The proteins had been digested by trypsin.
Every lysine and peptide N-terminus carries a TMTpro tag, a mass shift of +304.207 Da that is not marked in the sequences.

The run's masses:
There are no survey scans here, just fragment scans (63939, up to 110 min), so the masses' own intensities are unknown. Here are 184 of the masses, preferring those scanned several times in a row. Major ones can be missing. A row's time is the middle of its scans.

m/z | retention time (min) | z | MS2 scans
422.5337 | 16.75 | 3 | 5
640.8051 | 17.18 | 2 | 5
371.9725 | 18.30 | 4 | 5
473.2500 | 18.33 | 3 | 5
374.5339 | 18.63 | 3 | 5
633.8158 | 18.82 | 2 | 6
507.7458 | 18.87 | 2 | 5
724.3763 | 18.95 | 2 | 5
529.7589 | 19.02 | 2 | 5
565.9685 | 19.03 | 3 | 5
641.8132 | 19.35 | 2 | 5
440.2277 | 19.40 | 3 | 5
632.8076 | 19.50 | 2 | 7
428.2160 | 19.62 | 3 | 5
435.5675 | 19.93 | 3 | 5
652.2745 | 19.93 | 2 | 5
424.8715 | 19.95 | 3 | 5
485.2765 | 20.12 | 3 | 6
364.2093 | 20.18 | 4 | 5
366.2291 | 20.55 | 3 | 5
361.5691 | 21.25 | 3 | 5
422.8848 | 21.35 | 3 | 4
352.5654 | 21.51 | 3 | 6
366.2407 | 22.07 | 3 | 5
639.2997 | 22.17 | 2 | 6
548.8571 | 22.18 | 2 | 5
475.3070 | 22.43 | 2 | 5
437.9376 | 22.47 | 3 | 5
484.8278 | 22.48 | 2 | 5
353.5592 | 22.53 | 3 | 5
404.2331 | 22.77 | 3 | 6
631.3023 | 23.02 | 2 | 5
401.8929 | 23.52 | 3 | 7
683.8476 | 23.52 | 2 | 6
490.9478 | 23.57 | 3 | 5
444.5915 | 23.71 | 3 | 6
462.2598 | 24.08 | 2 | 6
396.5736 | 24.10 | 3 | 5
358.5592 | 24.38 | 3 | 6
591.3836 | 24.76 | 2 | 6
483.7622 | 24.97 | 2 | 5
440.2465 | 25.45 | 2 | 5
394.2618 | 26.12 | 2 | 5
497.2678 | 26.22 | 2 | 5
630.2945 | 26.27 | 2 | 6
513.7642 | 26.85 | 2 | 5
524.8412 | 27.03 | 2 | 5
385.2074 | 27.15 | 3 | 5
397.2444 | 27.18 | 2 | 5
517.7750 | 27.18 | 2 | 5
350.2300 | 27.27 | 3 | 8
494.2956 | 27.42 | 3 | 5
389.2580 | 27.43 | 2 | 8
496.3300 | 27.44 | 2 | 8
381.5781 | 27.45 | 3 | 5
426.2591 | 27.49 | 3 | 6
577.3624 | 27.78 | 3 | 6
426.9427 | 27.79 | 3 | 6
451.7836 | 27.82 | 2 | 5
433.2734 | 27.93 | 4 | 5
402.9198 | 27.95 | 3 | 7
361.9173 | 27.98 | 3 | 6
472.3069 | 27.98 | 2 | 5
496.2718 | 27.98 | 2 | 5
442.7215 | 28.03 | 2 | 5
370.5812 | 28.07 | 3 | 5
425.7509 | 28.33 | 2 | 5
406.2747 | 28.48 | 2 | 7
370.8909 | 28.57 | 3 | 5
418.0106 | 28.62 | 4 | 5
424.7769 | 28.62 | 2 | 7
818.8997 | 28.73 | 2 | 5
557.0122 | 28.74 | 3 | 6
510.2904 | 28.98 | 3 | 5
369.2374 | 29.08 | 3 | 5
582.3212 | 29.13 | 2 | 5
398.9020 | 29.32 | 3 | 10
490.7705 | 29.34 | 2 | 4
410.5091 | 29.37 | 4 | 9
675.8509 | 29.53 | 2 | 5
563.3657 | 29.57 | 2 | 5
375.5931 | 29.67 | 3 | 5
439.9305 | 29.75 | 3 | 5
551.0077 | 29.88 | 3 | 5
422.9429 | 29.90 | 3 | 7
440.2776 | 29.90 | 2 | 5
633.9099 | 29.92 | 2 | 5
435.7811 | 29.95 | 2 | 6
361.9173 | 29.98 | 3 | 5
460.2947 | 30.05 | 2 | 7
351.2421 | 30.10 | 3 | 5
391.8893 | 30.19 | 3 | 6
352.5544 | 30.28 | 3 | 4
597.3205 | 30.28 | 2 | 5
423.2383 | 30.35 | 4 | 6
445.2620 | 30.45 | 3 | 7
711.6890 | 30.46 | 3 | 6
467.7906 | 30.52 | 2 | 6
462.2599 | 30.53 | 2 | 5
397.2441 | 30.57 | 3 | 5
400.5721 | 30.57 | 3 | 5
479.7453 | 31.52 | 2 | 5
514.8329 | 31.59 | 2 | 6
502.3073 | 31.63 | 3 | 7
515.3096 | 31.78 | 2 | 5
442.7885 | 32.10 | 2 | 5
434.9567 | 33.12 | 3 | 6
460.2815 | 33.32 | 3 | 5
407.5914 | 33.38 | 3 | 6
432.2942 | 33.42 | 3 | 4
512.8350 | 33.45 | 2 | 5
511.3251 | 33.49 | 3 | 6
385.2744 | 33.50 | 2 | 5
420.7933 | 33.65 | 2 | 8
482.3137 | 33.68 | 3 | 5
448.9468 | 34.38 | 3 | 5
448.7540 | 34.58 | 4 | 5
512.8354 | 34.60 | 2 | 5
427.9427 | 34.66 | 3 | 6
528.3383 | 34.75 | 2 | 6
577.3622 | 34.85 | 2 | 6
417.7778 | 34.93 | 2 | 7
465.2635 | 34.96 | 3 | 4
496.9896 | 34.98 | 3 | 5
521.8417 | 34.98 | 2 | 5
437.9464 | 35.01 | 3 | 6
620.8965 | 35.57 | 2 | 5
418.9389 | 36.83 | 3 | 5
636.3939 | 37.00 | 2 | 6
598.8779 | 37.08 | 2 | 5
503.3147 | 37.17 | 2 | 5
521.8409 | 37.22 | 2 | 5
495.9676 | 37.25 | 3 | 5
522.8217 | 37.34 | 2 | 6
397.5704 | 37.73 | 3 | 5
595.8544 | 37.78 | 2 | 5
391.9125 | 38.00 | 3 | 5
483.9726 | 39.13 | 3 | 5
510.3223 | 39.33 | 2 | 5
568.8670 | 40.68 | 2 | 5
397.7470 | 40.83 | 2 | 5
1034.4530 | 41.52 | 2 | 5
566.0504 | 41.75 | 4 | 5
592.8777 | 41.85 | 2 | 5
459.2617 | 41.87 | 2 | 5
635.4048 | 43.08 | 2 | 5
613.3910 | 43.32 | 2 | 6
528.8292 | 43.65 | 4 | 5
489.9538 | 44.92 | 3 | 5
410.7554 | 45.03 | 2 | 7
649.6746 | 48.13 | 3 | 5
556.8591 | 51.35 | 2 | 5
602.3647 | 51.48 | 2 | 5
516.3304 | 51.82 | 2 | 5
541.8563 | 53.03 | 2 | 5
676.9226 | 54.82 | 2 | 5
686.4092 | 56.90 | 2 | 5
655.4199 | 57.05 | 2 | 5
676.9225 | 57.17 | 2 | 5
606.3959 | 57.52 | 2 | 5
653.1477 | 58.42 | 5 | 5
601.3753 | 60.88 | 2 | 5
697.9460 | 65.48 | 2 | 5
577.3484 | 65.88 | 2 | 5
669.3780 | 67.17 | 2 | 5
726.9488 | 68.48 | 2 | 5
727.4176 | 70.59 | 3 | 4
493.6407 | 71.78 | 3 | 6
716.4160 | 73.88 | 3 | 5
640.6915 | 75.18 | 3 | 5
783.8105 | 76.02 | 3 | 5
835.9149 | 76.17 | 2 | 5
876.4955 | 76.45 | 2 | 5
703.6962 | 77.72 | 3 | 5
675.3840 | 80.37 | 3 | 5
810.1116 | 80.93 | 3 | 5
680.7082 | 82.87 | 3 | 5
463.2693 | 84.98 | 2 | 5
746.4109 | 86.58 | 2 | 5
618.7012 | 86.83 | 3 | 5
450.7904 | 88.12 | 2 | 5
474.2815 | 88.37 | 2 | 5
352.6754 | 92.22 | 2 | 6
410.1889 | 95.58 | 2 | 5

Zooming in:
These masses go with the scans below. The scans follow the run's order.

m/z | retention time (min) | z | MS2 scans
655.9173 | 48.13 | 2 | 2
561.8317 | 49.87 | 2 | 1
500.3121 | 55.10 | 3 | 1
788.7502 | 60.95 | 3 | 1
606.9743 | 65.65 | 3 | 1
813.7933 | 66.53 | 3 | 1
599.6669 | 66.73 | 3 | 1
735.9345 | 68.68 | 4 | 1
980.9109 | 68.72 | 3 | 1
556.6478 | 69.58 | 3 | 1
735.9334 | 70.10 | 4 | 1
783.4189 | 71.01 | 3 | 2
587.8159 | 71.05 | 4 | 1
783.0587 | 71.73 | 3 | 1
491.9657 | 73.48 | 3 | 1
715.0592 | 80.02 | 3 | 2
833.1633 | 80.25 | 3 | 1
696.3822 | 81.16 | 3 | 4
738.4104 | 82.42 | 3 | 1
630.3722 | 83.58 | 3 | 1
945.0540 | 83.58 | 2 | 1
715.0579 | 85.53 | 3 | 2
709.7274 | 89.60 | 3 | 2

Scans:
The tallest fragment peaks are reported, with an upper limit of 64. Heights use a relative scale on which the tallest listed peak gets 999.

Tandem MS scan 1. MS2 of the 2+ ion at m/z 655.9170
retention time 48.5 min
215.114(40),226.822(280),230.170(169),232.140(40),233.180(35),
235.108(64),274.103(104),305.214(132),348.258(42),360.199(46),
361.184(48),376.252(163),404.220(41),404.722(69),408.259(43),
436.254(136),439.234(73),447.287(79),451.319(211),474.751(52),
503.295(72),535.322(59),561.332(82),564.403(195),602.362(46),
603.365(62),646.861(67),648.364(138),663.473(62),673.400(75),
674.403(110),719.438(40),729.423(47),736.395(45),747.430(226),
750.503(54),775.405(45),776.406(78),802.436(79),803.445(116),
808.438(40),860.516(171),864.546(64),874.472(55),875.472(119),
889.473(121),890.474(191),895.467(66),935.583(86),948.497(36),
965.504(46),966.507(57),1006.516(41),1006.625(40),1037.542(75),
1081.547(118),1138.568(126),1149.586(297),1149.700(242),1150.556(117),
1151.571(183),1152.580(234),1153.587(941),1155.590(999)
Potential peptides:
#1 AANSVIK (secure)
Explained peaks:
- 305.214: tag ion
- 348.258: a1
- 376.252: b1
- 447.287: b2
- 451.319: y1
- 561.332: b3
- 564.403: y2
- 648.364: b4
- 663.473: y3
- 719.438: a5
- 729.423: b5-H2O
- 747.430: b5
- 750.503: y4
- 860.516: b6
- 864.546: y5
- 935.583: y6
Probable second peptide in the scan: MVSNASALGR, charge 2, m/z 655.36; its peaks: y2 232.140, y5 503.295, b2 535.322, b4 736.395, y8 775.405, y9 874.472, b7 965.504

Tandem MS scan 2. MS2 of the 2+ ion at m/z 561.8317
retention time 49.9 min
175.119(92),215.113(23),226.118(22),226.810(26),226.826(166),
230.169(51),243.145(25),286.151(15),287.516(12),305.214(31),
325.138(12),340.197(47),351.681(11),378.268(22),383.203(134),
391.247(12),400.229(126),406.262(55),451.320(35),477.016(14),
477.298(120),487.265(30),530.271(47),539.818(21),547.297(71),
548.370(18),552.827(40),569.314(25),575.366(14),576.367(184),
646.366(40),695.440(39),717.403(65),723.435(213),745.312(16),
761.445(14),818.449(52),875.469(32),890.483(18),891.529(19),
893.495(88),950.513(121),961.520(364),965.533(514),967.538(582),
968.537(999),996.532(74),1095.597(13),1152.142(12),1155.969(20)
Potential peptides:
#1 TAVFPAGR (secure)
Explained peaks:
- 175.119: y1
- 215.113: y2-NH3
- 226.118: internal PAG
- 286.151: y3-NH3
- 305.214: tag ion
- 378.268: a1
- 383.203: y4-NH3
- 400.229: y4
- 406.262: b1
- 477.298: b2
- 530.271: y5-NH3
- 547.297: y5
- 548.370: a3
- 552.827: precursor-H2O++
- 576.367: b3
- 646.366: y6
- 695.440: a4
- 717.403: y7
- 723.435: b4
- 891.529: b6

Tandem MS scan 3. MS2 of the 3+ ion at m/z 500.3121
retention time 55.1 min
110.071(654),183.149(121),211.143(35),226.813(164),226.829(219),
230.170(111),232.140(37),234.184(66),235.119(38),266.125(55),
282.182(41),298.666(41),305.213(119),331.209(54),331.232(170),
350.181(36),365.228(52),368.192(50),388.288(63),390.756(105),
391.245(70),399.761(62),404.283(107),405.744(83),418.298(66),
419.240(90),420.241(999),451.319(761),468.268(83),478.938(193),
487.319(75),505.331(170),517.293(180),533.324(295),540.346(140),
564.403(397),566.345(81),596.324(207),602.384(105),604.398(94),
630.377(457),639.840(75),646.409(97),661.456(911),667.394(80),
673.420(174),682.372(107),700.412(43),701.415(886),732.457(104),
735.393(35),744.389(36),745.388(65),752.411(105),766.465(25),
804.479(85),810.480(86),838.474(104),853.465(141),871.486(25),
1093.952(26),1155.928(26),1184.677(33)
Potential peptides:
#1 DPLAHPLK (secure)
Explained peaks:
- 110.071: imm H
- 183.149: internal PL-CO
- 211.143: internal PL
- 235.119: internal HP
- 282.182: internal PLA
- 305.213: tag ion
- 331.232: y3++
- 391.245: y4-NH3++
- 399.761: y4++
- 419.240: internal PLAH
- 420.241: b1
- 451.319: y1
- 468.268: b6++
- 517.293: b2
- 540.346: y7++
- 564.403: y2
- 602.384: a3
- 630.377: b3
- 661.456: y3
- 673.420: a4
- 701.415: b4
- 810.480: a5
- 838.474: b5
Probable second peptide in the scan: VTVQVTDK, charge 3, m/z 499.98; its peaks: b2 505.331, y2 566.345, b3 604.398, y3 667.394, b4 732.457, y4 766.465

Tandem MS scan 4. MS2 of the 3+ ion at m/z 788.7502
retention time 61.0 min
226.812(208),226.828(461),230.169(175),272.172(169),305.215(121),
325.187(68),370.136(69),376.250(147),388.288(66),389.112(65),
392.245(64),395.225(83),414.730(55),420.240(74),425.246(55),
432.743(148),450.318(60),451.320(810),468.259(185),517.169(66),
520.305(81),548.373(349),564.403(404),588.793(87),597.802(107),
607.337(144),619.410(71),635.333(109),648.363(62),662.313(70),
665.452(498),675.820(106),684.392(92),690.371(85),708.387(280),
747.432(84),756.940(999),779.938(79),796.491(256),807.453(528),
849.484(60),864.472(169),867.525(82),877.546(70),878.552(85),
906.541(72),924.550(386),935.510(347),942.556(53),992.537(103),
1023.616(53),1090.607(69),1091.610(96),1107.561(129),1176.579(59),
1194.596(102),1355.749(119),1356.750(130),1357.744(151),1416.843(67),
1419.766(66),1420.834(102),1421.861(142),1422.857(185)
Potential peptides:
#1 SQSTVGAGDSM[Oxidation]VGAMTLK (secure)
Explained peaks:
- 305.215: tag ion
- 392.245: b1
- 451.320: y1
- 520.305: b2
- 564.403: y2
- 607.337: b3
- 665.452: y3
- 690.371: b4-H2O
- 708.387: b4
- 796.491: y4
- 807.453: b5
- 864.472: b6
- 867.525: y5
- 906.541: y6-H2O
- 924.550: y6
- 935.510: b7
- 992.537: b8
- 1023.616: y7
- 1107.561: b9
- 1176.579: b10-H2O
- 1194.596: b10

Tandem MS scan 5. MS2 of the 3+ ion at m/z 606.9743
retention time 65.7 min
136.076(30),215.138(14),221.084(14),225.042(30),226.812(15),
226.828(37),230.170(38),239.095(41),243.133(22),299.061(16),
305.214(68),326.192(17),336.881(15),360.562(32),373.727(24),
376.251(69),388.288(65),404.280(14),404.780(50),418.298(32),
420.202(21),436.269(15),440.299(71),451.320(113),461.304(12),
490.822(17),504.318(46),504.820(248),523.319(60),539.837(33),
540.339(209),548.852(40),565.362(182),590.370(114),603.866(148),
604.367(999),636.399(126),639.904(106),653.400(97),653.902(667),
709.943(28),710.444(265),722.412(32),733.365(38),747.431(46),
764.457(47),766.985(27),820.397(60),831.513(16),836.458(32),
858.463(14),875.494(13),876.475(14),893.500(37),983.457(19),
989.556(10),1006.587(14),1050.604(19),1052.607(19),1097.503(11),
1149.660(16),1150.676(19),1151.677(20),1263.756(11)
Potential peptides:
#1 AFQANYSALEMNR (uncertain)
#2 AFQANYSAIEMNR (uncertain)
Explained peaks under the best match:
- 136.076: imm Y
- 305.214: tag ion
- 376.251: b1
- 420.202: y3
- 523.319: b2
- 722.412: b4
- 733.365: y6
- 820.397: y7
- 836.458: b5
- 983.457: y8
- 1097.503: y9
Probable second peptide in the scan: AKAEAQVIIEQANK, charge 4, m/z 607.12; its peaks: y1 451.320, y2 565.362, y3 636.399, y4 764.457, y5 893.500, y6 1006.587

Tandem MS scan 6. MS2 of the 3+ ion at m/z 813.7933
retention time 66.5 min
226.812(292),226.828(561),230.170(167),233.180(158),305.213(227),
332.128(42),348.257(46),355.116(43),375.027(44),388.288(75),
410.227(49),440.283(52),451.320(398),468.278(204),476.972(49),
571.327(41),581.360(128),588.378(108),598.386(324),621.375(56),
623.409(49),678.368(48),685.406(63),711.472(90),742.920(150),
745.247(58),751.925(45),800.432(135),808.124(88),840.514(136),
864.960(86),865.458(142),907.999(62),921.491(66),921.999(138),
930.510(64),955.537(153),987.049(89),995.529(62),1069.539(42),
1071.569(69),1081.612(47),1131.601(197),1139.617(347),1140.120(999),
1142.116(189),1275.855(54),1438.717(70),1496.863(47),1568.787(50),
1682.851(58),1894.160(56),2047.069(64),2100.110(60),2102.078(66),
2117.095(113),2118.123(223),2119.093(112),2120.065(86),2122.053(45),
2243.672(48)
Potential peptides:
#1 YLNNKQDDEIFK (secure)
Explained peaks:
- 305.213: tag ion
- 440.283: a1
- 451.320: y1
- 468.278: b1
- 581.360: b2
- 598.386: y2
- 621.375: b5++
- 685.406: b6++
- 711.472: y3
- 742.920: b7++
- 800.432: b8++
- 808.124: precursor-NH3+++
- 840.514: y4
- 864.960: b9++
- 865.458: b9++ M+1
- 921.491: b10++
- 921.999: b10++ M+1
- 955.537: y5

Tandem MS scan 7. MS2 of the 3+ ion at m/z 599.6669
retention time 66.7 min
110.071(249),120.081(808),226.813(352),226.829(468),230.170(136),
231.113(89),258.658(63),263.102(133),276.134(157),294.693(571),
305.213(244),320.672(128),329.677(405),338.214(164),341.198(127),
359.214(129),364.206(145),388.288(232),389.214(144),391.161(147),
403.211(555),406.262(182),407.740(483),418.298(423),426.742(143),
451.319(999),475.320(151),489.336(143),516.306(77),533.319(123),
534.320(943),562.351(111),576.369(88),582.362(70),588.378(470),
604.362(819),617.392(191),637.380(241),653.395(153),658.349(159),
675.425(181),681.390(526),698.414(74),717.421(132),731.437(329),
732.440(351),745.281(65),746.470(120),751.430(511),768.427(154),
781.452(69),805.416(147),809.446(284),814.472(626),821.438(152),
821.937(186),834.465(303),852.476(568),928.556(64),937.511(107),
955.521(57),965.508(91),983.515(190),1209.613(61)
Potential peptides:
#1 LGEFTMPEHK (secure)
Explained peaks:
- 110.071: imm H
- 120.081: imm F
- 294.693: y2++
- 305.213: tag ion
- 359.214: y3++
- 407.740: y4++
- 418.298: b1
- 451.319: y1
- 475.320: b2
- 576.369: a3
- 588.378: y2
- 604.362: b3
- 717.421: y3
- 751.430: b4
- 814.472: y4
- 834.465: b5-H2O
- 852.476: b5
- 955.521: a6
- 965.508: b6-H2O
- 983.515: b6
- 1209.613: b8

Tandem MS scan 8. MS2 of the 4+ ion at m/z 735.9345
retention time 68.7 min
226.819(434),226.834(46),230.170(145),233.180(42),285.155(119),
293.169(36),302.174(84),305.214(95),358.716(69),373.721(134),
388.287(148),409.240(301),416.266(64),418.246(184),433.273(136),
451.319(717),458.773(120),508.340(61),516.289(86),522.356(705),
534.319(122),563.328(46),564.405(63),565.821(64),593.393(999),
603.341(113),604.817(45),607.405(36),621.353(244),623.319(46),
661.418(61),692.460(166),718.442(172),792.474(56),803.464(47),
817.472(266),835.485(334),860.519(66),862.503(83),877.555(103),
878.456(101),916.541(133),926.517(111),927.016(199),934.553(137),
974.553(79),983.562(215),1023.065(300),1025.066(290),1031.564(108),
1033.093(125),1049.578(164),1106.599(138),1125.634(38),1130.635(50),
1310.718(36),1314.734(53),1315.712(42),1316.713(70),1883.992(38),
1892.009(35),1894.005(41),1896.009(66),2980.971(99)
Potential peptides:
#1 QTSLTVN[Deamidated]GPSKELVGQVAAK (secure)
Explained peaks:
- 285.155: internal VGQ
- 305.214: tag ion
- 433.273: b1
- 451.319: y1
- 522.356: y2
- 534.319: b2
- 593.393: y3
- 603.341: b3-H2O
- 621.353: b3
- 692.460: y4
- 817.472: b5-H2O
- 835.485: b5
- 860.519: y6-NH3
- 916.541: b6-H2O
- 926.517: b12++
- 927.016: b12++ M+1
- 934.553: b6
- 974.553: b13-NH3++
- 1031.564: b7-H2O
- 1049.578: b7
- 1106.599: b8

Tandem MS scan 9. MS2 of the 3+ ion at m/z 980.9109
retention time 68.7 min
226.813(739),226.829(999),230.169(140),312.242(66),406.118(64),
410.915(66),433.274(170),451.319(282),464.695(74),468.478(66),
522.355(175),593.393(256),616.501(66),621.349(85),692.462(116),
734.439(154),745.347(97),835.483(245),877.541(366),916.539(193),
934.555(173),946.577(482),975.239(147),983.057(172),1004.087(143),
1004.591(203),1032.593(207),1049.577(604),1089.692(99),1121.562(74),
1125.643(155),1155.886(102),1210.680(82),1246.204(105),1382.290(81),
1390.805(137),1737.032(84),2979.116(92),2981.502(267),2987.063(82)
Same neutral mass as scan 8, at another charge and at about the same time. Recurring here: scan 8's b3, b5, b6, b7, y1, y2, y3 and y4.
Potential peptides:
#1 QTSLTVN[Deamidated]GPSKELVGQVAAK (secure)
Explained peaks:
- 433.274: b1
- 451.319: y1
- 522.355: y2
- 593.393: y3
- 621.349: b3
- 692.462: y4
- 734.439: b4
- 835.483: b5
- 877.541: y6
- 916.539: b6-H2O
- 934.555: b6
- 946.577: y13++
- 975.239: precursor-NH3+++
- 983.057: b13++
- 1004.087: y14++
- 1004.591: y14++ M+1
- 1032.593: b14++
- 1049.577: b7
- 1089.692: y8
- 1246.204: y19-NH3++

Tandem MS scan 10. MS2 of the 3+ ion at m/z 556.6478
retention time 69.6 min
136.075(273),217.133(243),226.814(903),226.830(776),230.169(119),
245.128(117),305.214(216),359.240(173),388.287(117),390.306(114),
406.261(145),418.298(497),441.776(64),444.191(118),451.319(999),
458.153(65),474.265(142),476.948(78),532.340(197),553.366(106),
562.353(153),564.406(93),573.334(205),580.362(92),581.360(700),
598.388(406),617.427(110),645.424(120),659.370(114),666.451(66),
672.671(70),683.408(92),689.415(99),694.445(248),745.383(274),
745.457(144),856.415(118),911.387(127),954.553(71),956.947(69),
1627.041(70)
Potential peptides:
#1 IYLTQGDVDAIR (secure)
Explained peaks:
- 136.075: imm Y
- 305.214: tag ion
- 359.240: y3
- 390.306: a1
- 418.298: b1
- 474.265: y4
- 553.366: a2
- 573.334: y5
- 581.360: b2
- 666.451: a3
- 694.445: b3
- 745.383: y7
- 856.415: y8-NH3

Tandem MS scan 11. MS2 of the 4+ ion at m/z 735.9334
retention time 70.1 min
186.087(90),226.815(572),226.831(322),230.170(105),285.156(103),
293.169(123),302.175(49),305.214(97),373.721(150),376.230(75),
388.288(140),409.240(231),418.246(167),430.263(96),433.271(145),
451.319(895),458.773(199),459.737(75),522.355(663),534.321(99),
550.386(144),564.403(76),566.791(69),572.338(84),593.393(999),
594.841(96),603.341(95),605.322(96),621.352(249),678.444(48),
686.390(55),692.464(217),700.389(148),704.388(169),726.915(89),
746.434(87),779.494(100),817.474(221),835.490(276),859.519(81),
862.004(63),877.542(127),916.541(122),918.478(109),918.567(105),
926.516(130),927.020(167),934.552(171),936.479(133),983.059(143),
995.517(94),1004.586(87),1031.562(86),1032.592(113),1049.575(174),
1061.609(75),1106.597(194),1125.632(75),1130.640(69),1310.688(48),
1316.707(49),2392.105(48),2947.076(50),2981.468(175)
The same precursor as scan 8. Shared peaks include scan 8's b6, b7, b8, b12++, y1, y2, y3 and y4.
Potential peptides:
#1 QTSLTVN[Deamidated]GPSKELVGQVAAK (secure)
Explained peaks:
- 186.087: internal GQ
- 285.156: internal VGQ
- 305.214: tag ion
- 433.271: b1
- 451.319: y1
- 522.355: y2
- 534.321: b2
- 593.393: y3
- 603.341: b3-H2O
- 621.352: b3
- 692.464: y4
- 746.434: internal PSKE
- 817.474: b5-H2O
- 835.490: b5
- 859.519: internal PSKEL
- 862.004: b11++
- 877.542: y6
- 916.541: b6-H2O
- 926.516: b12++
- 927.020: b12++ M+1
- 934.552: b6
- 983.059: b13++
- 1031.562: b7-H2O
- 1032.592: b14++
- 1049.575: b7
- 1106.597: b8

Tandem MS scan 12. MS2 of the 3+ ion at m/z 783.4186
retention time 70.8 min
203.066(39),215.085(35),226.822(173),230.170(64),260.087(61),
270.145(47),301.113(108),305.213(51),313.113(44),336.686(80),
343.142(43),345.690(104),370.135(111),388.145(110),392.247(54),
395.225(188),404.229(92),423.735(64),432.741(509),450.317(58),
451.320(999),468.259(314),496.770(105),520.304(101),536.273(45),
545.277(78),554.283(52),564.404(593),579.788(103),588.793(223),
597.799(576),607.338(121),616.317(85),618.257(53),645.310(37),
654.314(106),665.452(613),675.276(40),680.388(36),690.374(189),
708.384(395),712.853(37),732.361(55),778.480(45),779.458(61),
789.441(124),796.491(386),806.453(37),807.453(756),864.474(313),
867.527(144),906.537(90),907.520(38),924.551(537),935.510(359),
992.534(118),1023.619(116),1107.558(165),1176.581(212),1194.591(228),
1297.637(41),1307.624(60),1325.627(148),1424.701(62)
Against scan 4, this peptide measures about 15.99 Da lighter. The peaks in common include scan 4's b10, y1, y2, y3, y4, y5, y6 and y7.
Potential peptides:
#1 SQSTVGAGDSMVGAMTLK (secure)
Explained peaks:
- 203.066: internal DS
- 260.087: internal GDS
- 301.113: internal GAGD
- 305.213: tag ion
- 392.247: b1
- 451.320: y1
- 520.304: b2
- 564.404: y2
- 607.338: b3
- 665.452: y3
- 680.388: a4
- 690.374: b4-H2O
- 708.384: b4
- 778.480: y4-H2O
- 779.458: y4-NH3
- 789.441: b5-H2O
- 796.491: y4
- 807.453: b5
- 864.474: b6
- 867.527: y5
- 906.537: y6-H2O
- 907.520: y6-NH3
- 924.551: y6
- 935.510: b7
- 992.534: b8
- 1023.619: y7
- 1107.558: b9
- 1176.581: b10-H2O
- 1194.591: b10
- 1297.637: a11
- 1307.624: b11-H2O
- 1325.627: b11
- 1424.701: b12

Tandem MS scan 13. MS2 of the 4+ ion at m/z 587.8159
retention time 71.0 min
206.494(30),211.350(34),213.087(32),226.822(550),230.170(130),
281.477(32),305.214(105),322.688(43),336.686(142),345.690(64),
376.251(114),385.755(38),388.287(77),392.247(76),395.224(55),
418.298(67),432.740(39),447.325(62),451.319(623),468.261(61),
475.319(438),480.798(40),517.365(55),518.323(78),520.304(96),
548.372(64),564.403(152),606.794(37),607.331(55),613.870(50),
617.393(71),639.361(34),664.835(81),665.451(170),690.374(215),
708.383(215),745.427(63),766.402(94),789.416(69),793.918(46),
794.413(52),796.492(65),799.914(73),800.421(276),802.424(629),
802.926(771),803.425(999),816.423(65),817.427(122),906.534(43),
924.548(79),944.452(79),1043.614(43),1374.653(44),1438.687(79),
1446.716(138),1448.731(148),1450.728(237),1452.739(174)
The same neutral mass as scan 12, at another charge and at about the same time. Recurring here: that scan's b2, b3, b4, y1, y2, y3, y4 and y6.
Potential peptides:
#1 SQSTVGAGDSMVGAMTLK (secure)
Explained peaks:
- 305.214: tag ion
- 392.247: b1
- 451.319: y1
- 520.304: b2
- 564.403: y2
- 607.331: b3
- 665.451: y3
- 690.374: b4-H2O
- 708.383: b4
- 796.492: y4
- 906.534: y6-H2O
- 924.548: y6

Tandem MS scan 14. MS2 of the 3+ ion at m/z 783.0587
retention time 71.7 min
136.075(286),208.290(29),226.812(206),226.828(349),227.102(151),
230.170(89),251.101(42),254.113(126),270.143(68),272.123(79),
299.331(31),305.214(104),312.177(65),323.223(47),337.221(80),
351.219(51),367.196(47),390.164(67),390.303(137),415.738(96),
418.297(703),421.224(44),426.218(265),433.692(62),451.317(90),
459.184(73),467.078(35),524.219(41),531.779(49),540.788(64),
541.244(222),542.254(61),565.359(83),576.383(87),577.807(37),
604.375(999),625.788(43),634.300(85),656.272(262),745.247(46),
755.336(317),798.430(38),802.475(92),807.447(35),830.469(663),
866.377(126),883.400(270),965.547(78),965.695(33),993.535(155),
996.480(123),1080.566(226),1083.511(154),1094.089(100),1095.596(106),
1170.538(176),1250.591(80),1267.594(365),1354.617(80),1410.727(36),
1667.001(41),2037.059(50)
Potential peptides:
#1 IWPEYSPSSLQVDDNHR (secure)
Explained peaks:
- 136.075: imm Y
- 227.102: internal PE
- 251.101: internal YS
- 254.113: internal SPS-H2O
- 272.123: internal SPS
- 305.214: tag ion
- 312.177: y2
- 390.164: internal PEY
- 390.303: a1
- 418.297: b1
- 426.218: y3
- 433.692: y7-NH3++
- 524.219: y4-NH3
- 541.244: y4
- 542.254: y9++
- 576.383: a2
- 604.375: b2
- 625.788: y11-NH3++
- 634.300: y11++
- 656.272: y5
- 755.336: y6
- 802.475: a4
- 830.469: b4
- 866.377: y7-NH3
- 883.400: y7
- 993.535: b5
- 996.480: y8
- 1080.566: b6
- 1083.511: y9
- 1170.538: y10
- 1267.594: y11
- 1354.617: y12

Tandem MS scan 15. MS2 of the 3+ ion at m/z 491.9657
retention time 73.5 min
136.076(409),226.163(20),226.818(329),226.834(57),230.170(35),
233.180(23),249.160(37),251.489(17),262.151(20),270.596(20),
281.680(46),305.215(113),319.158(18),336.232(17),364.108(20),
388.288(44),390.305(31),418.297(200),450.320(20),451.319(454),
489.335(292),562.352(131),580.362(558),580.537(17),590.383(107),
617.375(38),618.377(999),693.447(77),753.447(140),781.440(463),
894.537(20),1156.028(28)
Potential peptides:
#1 LAEYLEK (secure)
Explained peaks:
- 136.076: imm Y
- 226.163: y1++
- 281.680: y2-H2O++
- 305.215: tag ion
- 390.305: a1
- 418.297: b1
- 451.319: y1
- 489.335: b2
- 562.352: y2-H2O
- 580.362: y2
- 590.383: a3
- 618.377: b3
- 693.447: y3
- 753.447: a4
- 781.440: b4

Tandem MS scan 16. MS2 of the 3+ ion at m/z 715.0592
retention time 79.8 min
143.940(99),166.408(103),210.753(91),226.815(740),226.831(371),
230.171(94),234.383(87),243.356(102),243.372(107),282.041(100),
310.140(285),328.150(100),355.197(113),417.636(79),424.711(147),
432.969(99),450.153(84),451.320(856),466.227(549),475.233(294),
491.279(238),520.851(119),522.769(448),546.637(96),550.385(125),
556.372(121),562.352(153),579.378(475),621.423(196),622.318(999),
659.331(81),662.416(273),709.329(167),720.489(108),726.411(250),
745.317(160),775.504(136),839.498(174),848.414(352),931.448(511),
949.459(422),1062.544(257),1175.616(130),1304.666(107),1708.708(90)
Potential peptides:
#1 GEMPETLLEIM[Oxidation]QK (secure)
Explained peaks:
- 310.140: internal PET-H2O
- 328.150: internal PET
- 355.197: y3-NH3++
- 451.320: y1
- 491.279: b2
- 562.352: y2-NH3
- 579.378: y2
- 622.318: b3
- 662.416: y3-CH4SO
- 726.411: y3
- 775.504: y4-CH4SO
- 839.498: y4
- 848.414: b5
- 931.448: b6-H2O
- 949.459: b6
- 1062.544: b7
- 1304.666: b9

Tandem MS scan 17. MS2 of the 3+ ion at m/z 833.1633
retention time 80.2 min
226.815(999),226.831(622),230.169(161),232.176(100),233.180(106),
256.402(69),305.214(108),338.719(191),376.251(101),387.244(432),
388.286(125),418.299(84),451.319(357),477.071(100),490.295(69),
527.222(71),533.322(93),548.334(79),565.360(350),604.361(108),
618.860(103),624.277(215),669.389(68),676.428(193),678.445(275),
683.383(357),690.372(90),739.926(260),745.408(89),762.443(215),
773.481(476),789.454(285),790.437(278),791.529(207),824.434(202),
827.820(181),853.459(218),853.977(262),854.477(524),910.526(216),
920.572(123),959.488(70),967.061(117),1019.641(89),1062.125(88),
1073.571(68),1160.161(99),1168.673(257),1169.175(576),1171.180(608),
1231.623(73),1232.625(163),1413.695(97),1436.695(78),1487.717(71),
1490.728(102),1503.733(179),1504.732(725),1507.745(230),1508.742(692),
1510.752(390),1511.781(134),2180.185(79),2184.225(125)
Potential peptides:
#1 ANEANKELVELLNK (favoured)
#2 ANEANKELVEILNK (outside chance)
Explained peaks under the best match:
- 305.214: tag ion
- 376.251: b1
- 451.319: y1
- 490.295: b2
- 548.334: y2-NH3
- 565.360: y2
- 618.860: b6++
- 678.445: y3
- 683.383: b7++
- 690.372: b4
- 739.926: b8++
- 789.454: b9++
- 791.529: y4
- 853.977: b10++
- 854.477: b10++ M+1
- 910.526: b11++
- 920.572: y5
- 967.061: b12++
- 1019.641: y6

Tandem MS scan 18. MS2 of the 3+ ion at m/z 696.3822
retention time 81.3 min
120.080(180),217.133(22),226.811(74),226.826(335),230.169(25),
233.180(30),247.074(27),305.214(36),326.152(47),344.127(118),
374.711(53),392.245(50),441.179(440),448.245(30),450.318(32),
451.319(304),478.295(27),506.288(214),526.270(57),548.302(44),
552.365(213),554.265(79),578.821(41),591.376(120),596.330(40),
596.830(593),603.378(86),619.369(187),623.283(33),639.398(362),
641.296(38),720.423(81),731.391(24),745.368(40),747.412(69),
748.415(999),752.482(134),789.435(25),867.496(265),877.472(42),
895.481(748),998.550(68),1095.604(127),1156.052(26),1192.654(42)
Potential peptides:
#1 SNIEFPPMDLSTK (secure)
Explained peaks:
- 120.080: imm F
- 247.074: internal MD
- 305.214: tag ion
- 326.152: internal PPM
- 344.127: internal PMD
- 392.245: b1
- 441.179: internal PPMD
- 451.319: y1
- 478.295: a2
- 506.288: b2
- 548.302: y7++
- 552.365: y2
- 554.265: internal PPMDL
- 591.376: a3
- 596.830: y8++
- 619.369: b3
- 639.398: y3
- 641.296: internal PPMDLS
- 720.423: a4
- 731.391: b4-NH3
- 748.415: b4
- 752.482: y4
- 877.472: b5-H2O
- 895.481: b5
- 998.550: y6
- 1095.604: y7
- 1192.654: y8

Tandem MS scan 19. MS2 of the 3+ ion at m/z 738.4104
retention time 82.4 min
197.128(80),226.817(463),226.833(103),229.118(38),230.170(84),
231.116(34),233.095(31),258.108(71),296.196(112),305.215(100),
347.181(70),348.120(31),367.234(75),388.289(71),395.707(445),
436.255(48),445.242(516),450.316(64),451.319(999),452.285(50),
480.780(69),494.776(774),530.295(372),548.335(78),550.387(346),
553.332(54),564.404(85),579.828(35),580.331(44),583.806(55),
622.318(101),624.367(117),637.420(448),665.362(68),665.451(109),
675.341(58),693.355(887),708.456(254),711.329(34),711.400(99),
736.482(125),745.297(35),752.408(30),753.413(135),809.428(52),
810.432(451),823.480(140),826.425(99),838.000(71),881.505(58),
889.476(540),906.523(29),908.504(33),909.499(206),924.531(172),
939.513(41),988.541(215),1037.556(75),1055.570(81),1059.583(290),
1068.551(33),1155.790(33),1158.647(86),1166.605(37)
Potential peptides:
#1 MEGAPVVAVMTDASVK (secure)
Explained peaks:
- 197.128: internal PV
- 231.116: internal VM
- 233.095: internal MT
- 258.108: internal EGA
- 296.196: internal PVV
- 305.215: tag ion
- 348.120: internal MTD
- 367.234: internal APVV
- 436.255: b1
- 451.319: y1
- 550.387: y2
- 622.318: b3
- 637.420: y3
- 665.362: a4
- 675.341: b4-H2O
- 693.355: b4
- 708.456: y4
- 823.480: y5
- 889.476: b6
- 906.523: y6-H2O
- 924.531: y6
- 988.541: b7
- 1037.556: y7-H2O
- 1055.570: y7
- 1059.583: b8
- 1158.647: b9
Probable second peptide in the scan: FTAEGVQEIDYKDIATLK, charge 4, m/z 739.17; its peaks: b2 553.332, y2 564.404, b3 624.367, y3 665.451, b4 753.413, b5 810.432, b6 909.499, b8 1166.605

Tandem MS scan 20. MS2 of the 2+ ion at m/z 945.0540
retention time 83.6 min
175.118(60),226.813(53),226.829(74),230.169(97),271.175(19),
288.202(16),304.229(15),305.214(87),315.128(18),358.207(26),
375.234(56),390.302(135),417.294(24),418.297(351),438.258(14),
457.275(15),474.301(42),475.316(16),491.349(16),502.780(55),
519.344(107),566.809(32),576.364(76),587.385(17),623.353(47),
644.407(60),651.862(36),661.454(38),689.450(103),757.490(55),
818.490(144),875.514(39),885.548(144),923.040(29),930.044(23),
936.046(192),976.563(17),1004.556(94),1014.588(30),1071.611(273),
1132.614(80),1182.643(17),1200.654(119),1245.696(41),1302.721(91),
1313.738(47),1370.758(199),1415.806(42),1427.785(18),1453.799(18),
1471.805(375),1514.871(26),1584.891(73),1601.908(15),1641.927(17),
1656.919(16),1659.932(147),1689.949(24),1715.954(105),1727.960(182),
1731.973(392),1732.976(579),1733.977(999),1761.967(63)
Potential peptides:
#1 LTGLEGEQLGIVSLR (secure)
Explained peaks:
- 175.118: y1
- 271.175: y2-NH3
- 288.202: y2
- 305.214: tag ion
- 315.128: internal GEQ
- 358.207: y3-NH3
- 375.234: y3
- 390.302: a1
- 418.297: b1
- 457.275: y4-NH3
- 474.301: y4
- 491.349: a2
- 519.344: b2
- 576.364: b3
- 587.385: y5
- 644.407: y6
- 661.454: a4
- 689.450: b4
- 757.490: y7
- 818.490: b5
- 875.514: b6
- 885.548: y8
- 936.046: precursor-H2O++
- 976.563: a7
- 1004.556: b7
- 1014.588: y9
- 1071.611: y10
- 1132.614: b8
- 1182.643: y11-H2O
- 1200.654: y11
- 1245.696: b9
- 1302.721: b10
- 1313.738: y12
- 1370.758: y13
- 1415.806: b11
- 1453.799: y14-H2O
- 1471.805: y14
- 1514.871: b12
- 1601.908: b13

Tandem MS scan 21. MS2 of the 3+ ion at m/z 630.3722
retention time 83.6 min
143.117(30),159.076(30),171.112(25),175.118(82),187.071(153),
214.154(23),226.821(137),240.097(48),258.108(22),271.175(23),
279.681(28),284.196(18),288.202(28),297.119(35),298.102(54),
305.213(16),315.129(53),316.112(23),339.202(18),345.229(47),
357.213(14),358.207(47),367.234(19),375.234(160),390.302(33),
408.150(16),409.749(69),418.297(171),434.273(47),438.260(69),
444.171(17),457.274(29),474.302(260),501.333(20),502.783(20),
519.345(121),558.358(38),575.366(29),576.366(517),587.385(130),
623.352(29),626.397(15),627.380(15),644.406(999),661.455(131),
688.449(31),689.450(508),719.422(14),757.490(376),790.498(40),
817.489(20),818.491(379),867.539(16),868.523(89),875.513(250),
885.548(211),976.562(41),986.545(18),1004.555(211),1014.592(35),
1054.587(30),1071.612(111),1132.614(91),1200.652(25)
Same neutral mass as scan 20, in a different charge state and at about the same time. Shared peaks include scan 20's y4, y5, y6, y7, y8, y9, y10 and y11.
Potential peptides:
#1 LTGLEGEQLGIVSLR (secure)
Explained peaks:
- 143.117: internal GL-CO
- 159.076: internal TG
- 171.112: internal GL
- 175.118: y1
- 187.071: internal EG
- 240.097: internal EQ-H2O
- 258.108: internal EQ
- 271.175: y2-NH3
- 284.196: internal LGI
- 288.202: y2
- 297.119: internal GEQ-H2O
- 298.102: internal EGE-H2O
- 305.213: tag ion
- 315.129: internal GEQ
- 316.112: internal EGE
- 357.213: internal GIVS
- 358.207: y3-NH3
- 375.234: y3
- 390.302: a1
- 418.297: b1
- 434.273: y8-H2O++
- 444.171: internal EGEQ
- 457.274: y4-NH3
- 474.302: y4
- 501.333: b2-H2O
- 519.345: b2
- 558.358: b3-H2O
- 576.366: b3
- 587.385: y5
- 626.397: y6-H2O
- 627.380: y6-NH3
- 644.406: y6
- 661.455: a4
- 689.450: b4
- 757.490: y7
- 790.498: a5
- 818.491: b5
- 867.539: y8-H2O
- 868.523: y8-NH3
- 875.513: b6
- 885.548: y8
- 976.562: a7
- 986.545: b7-H2O
- 1004.555: b7
- 1014.592: y9
- 1054.587: y10-NH3
- 1071.612: y10
- 1132.614: b8
- 1200.652: y11

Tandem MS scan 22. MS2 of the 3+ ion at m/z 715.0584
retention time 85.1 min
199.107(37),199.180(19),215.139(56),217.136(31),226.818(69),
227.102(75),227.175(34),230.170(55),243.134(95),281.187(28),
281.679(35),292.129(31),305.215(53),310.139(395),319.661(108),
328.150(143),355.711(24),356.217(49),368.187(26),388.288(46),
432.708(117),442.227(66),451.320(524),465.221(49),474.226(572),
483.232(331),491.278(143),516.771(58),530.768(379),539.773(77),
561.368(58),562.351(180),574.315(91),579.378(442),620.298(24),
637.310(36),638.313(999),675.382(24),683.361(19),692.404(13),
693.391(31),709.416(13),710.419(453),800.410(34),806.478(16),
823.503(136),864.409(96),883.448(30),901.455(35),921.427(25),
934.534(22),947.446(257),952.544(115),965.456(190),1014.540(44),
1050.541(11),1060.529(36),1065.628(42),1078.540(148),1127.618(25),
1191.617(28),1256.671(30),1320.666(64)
Same precursor as scan 16, but 5 min later. A modification may sit on another residue here, which would move the fragments between the two sites. Shared peaks include that scan's b2, y1 and y2.
Potential peptides:
#1 GEM[Oxidation]PETLLEIMQK (secure)
Explained peaks:
- 199.107: internal PE-CO
- 199.180: internal LL-CO
- 215.139: internal TL
- 227.102: internal PE
- 227.175: internal LL
- 243.134: internal LE
- 281.679: y2-NH3++
- 305.215: tag ion
- 310.139: internal PET-H2O
- 328.150: internal PET
- 355.711: y3++
- 356.217: internal LLE
- 451.320: y1
- 491.278: b2
- 561.368: y2-H2O
- 562.351: y2-NH3
- 574.315: b3-CH4SO
- 579.378: y2
- 620.298: b3-H2O
- 638.313: b3
- 683.361: internal PETLLE
- 692.404: y3-H2O
- 693.391: y3-NH3
- 710.419: y3
- 800.410: b5-CH4SO
- 806.478: y4-NH3
- 823.503: y4
- 864.409: b5
- 901.455: b6-CH4SO
- 934.534: y5-H2O
- 947.446: b6-H2O
- 952.544: y5
- 965.456: b6
- 1014.540: b7-CH4SO
- 1050.541: a7
- 1060.529: b7-H2O
- 1065.628: y6
- 1078.540: b7
- 1191.617: b8
- 1256.671: b9-CH4SO
- 1320.666: b9

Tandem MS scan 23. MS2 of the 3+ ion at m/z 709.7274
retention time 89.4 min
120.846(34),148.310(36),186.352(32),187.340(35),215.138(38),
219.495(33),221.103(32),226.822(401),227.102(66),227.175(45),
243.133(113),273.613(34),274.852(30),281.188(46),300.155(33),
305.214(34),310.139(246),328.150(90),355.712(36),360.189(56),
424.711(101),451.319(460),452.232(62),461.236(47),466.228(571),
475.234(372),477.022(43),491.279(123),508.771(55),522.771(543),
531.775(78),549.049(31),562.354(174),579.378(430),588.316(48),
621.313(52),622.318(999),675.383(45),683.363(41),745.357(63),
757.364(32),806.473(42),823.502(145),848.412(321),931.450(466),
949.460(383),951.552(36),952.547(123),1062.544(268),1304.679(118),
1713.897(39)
Relative to scan 22, the neutral mass is about 15.99 Da lighter. Shared peaks include scan 22's b2, y1, y2, y3++, y4 and y5. Moved by the same mass: that scan's b3 to 622.318, b5 to 848.412, b6 to 949.460, b7 to 1062.544, b9 to 1304.679.
Potential peptides:
#1 GEMPETLLEIMQK (secure)
Explained peaks:
- 215.138: internal TL
- 227.102: internal PE
- 227.175: internal LL
- 243.133: internal LE
- 305.214: tag ion
- 310.139: internal PET-H2O
- 328.150: internal PET
- 355.712: y3++
- 451.319: y1
- 491.279: b2
- 562.354: y2-NH3
- 579.378: y2
- 622.318: b3
- 683.363: internal PETLLE
- 806.473: y4-NH3
- 823.502: y4
- 848.412: b5
- 931.450: b6-H2O
- 949.460: b6
- 952.547: y5
- 1062.544: b7
- 1304.679: b9

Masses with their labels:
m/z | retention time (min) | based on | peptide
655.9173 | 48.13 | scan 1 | AANSVIK
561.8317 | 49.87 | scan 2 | TAVFPAGR
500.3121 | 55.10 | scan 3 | DPLAHPLK
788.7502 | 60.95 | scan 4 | SQSTVGAGDSM[Oxidation]VGAMTLK
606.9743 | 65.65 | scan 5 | AFQANYSALEMNR (I or L uncertain)
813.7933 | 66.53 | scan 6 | YLNNKQDDEIFK
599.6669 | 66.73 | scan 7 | LGEFTMPEHK
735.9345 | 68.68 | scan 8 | QTSLTVN[Deamidated]GPSKELVGQVAAK
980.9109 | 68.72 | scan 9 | QTSLTVN[Deamidated]GPSKELVGQVAAK
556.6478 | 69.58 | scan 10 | IYLTQGDVDAIR
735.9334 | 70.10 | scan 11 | QTSLTVN[Deamidated]GPSKELVGQVAAK
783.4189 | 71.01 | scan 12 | SQSTVGAGDSMVGAMTLK
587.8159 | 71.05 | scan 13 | SQSTVGAGDSMVGAMTLK
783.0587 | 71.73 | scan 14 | IWPEYSPSSLQVDDNHR
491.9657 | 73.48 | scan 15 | LAEYLEK
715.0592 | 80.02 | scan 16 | GEMPETLLEIM[Oxidation]QK
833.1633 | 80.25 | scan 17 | ANEANKELVELLNK (I or L uncertain)
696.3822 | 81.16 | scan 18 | SNIEFPPMDLSTK
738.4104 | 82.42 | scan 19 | MEGAPVVAVMTDASVK
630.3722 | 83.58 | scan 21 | LTGLEGEQLGIVSLR
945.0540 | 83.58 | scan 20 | LTGLEGEQLGIVSLR
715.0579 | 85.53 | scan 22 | GEM[Oxidation]PETLLEIMQK
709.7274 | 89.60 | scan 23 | GEMPETLLEIMQK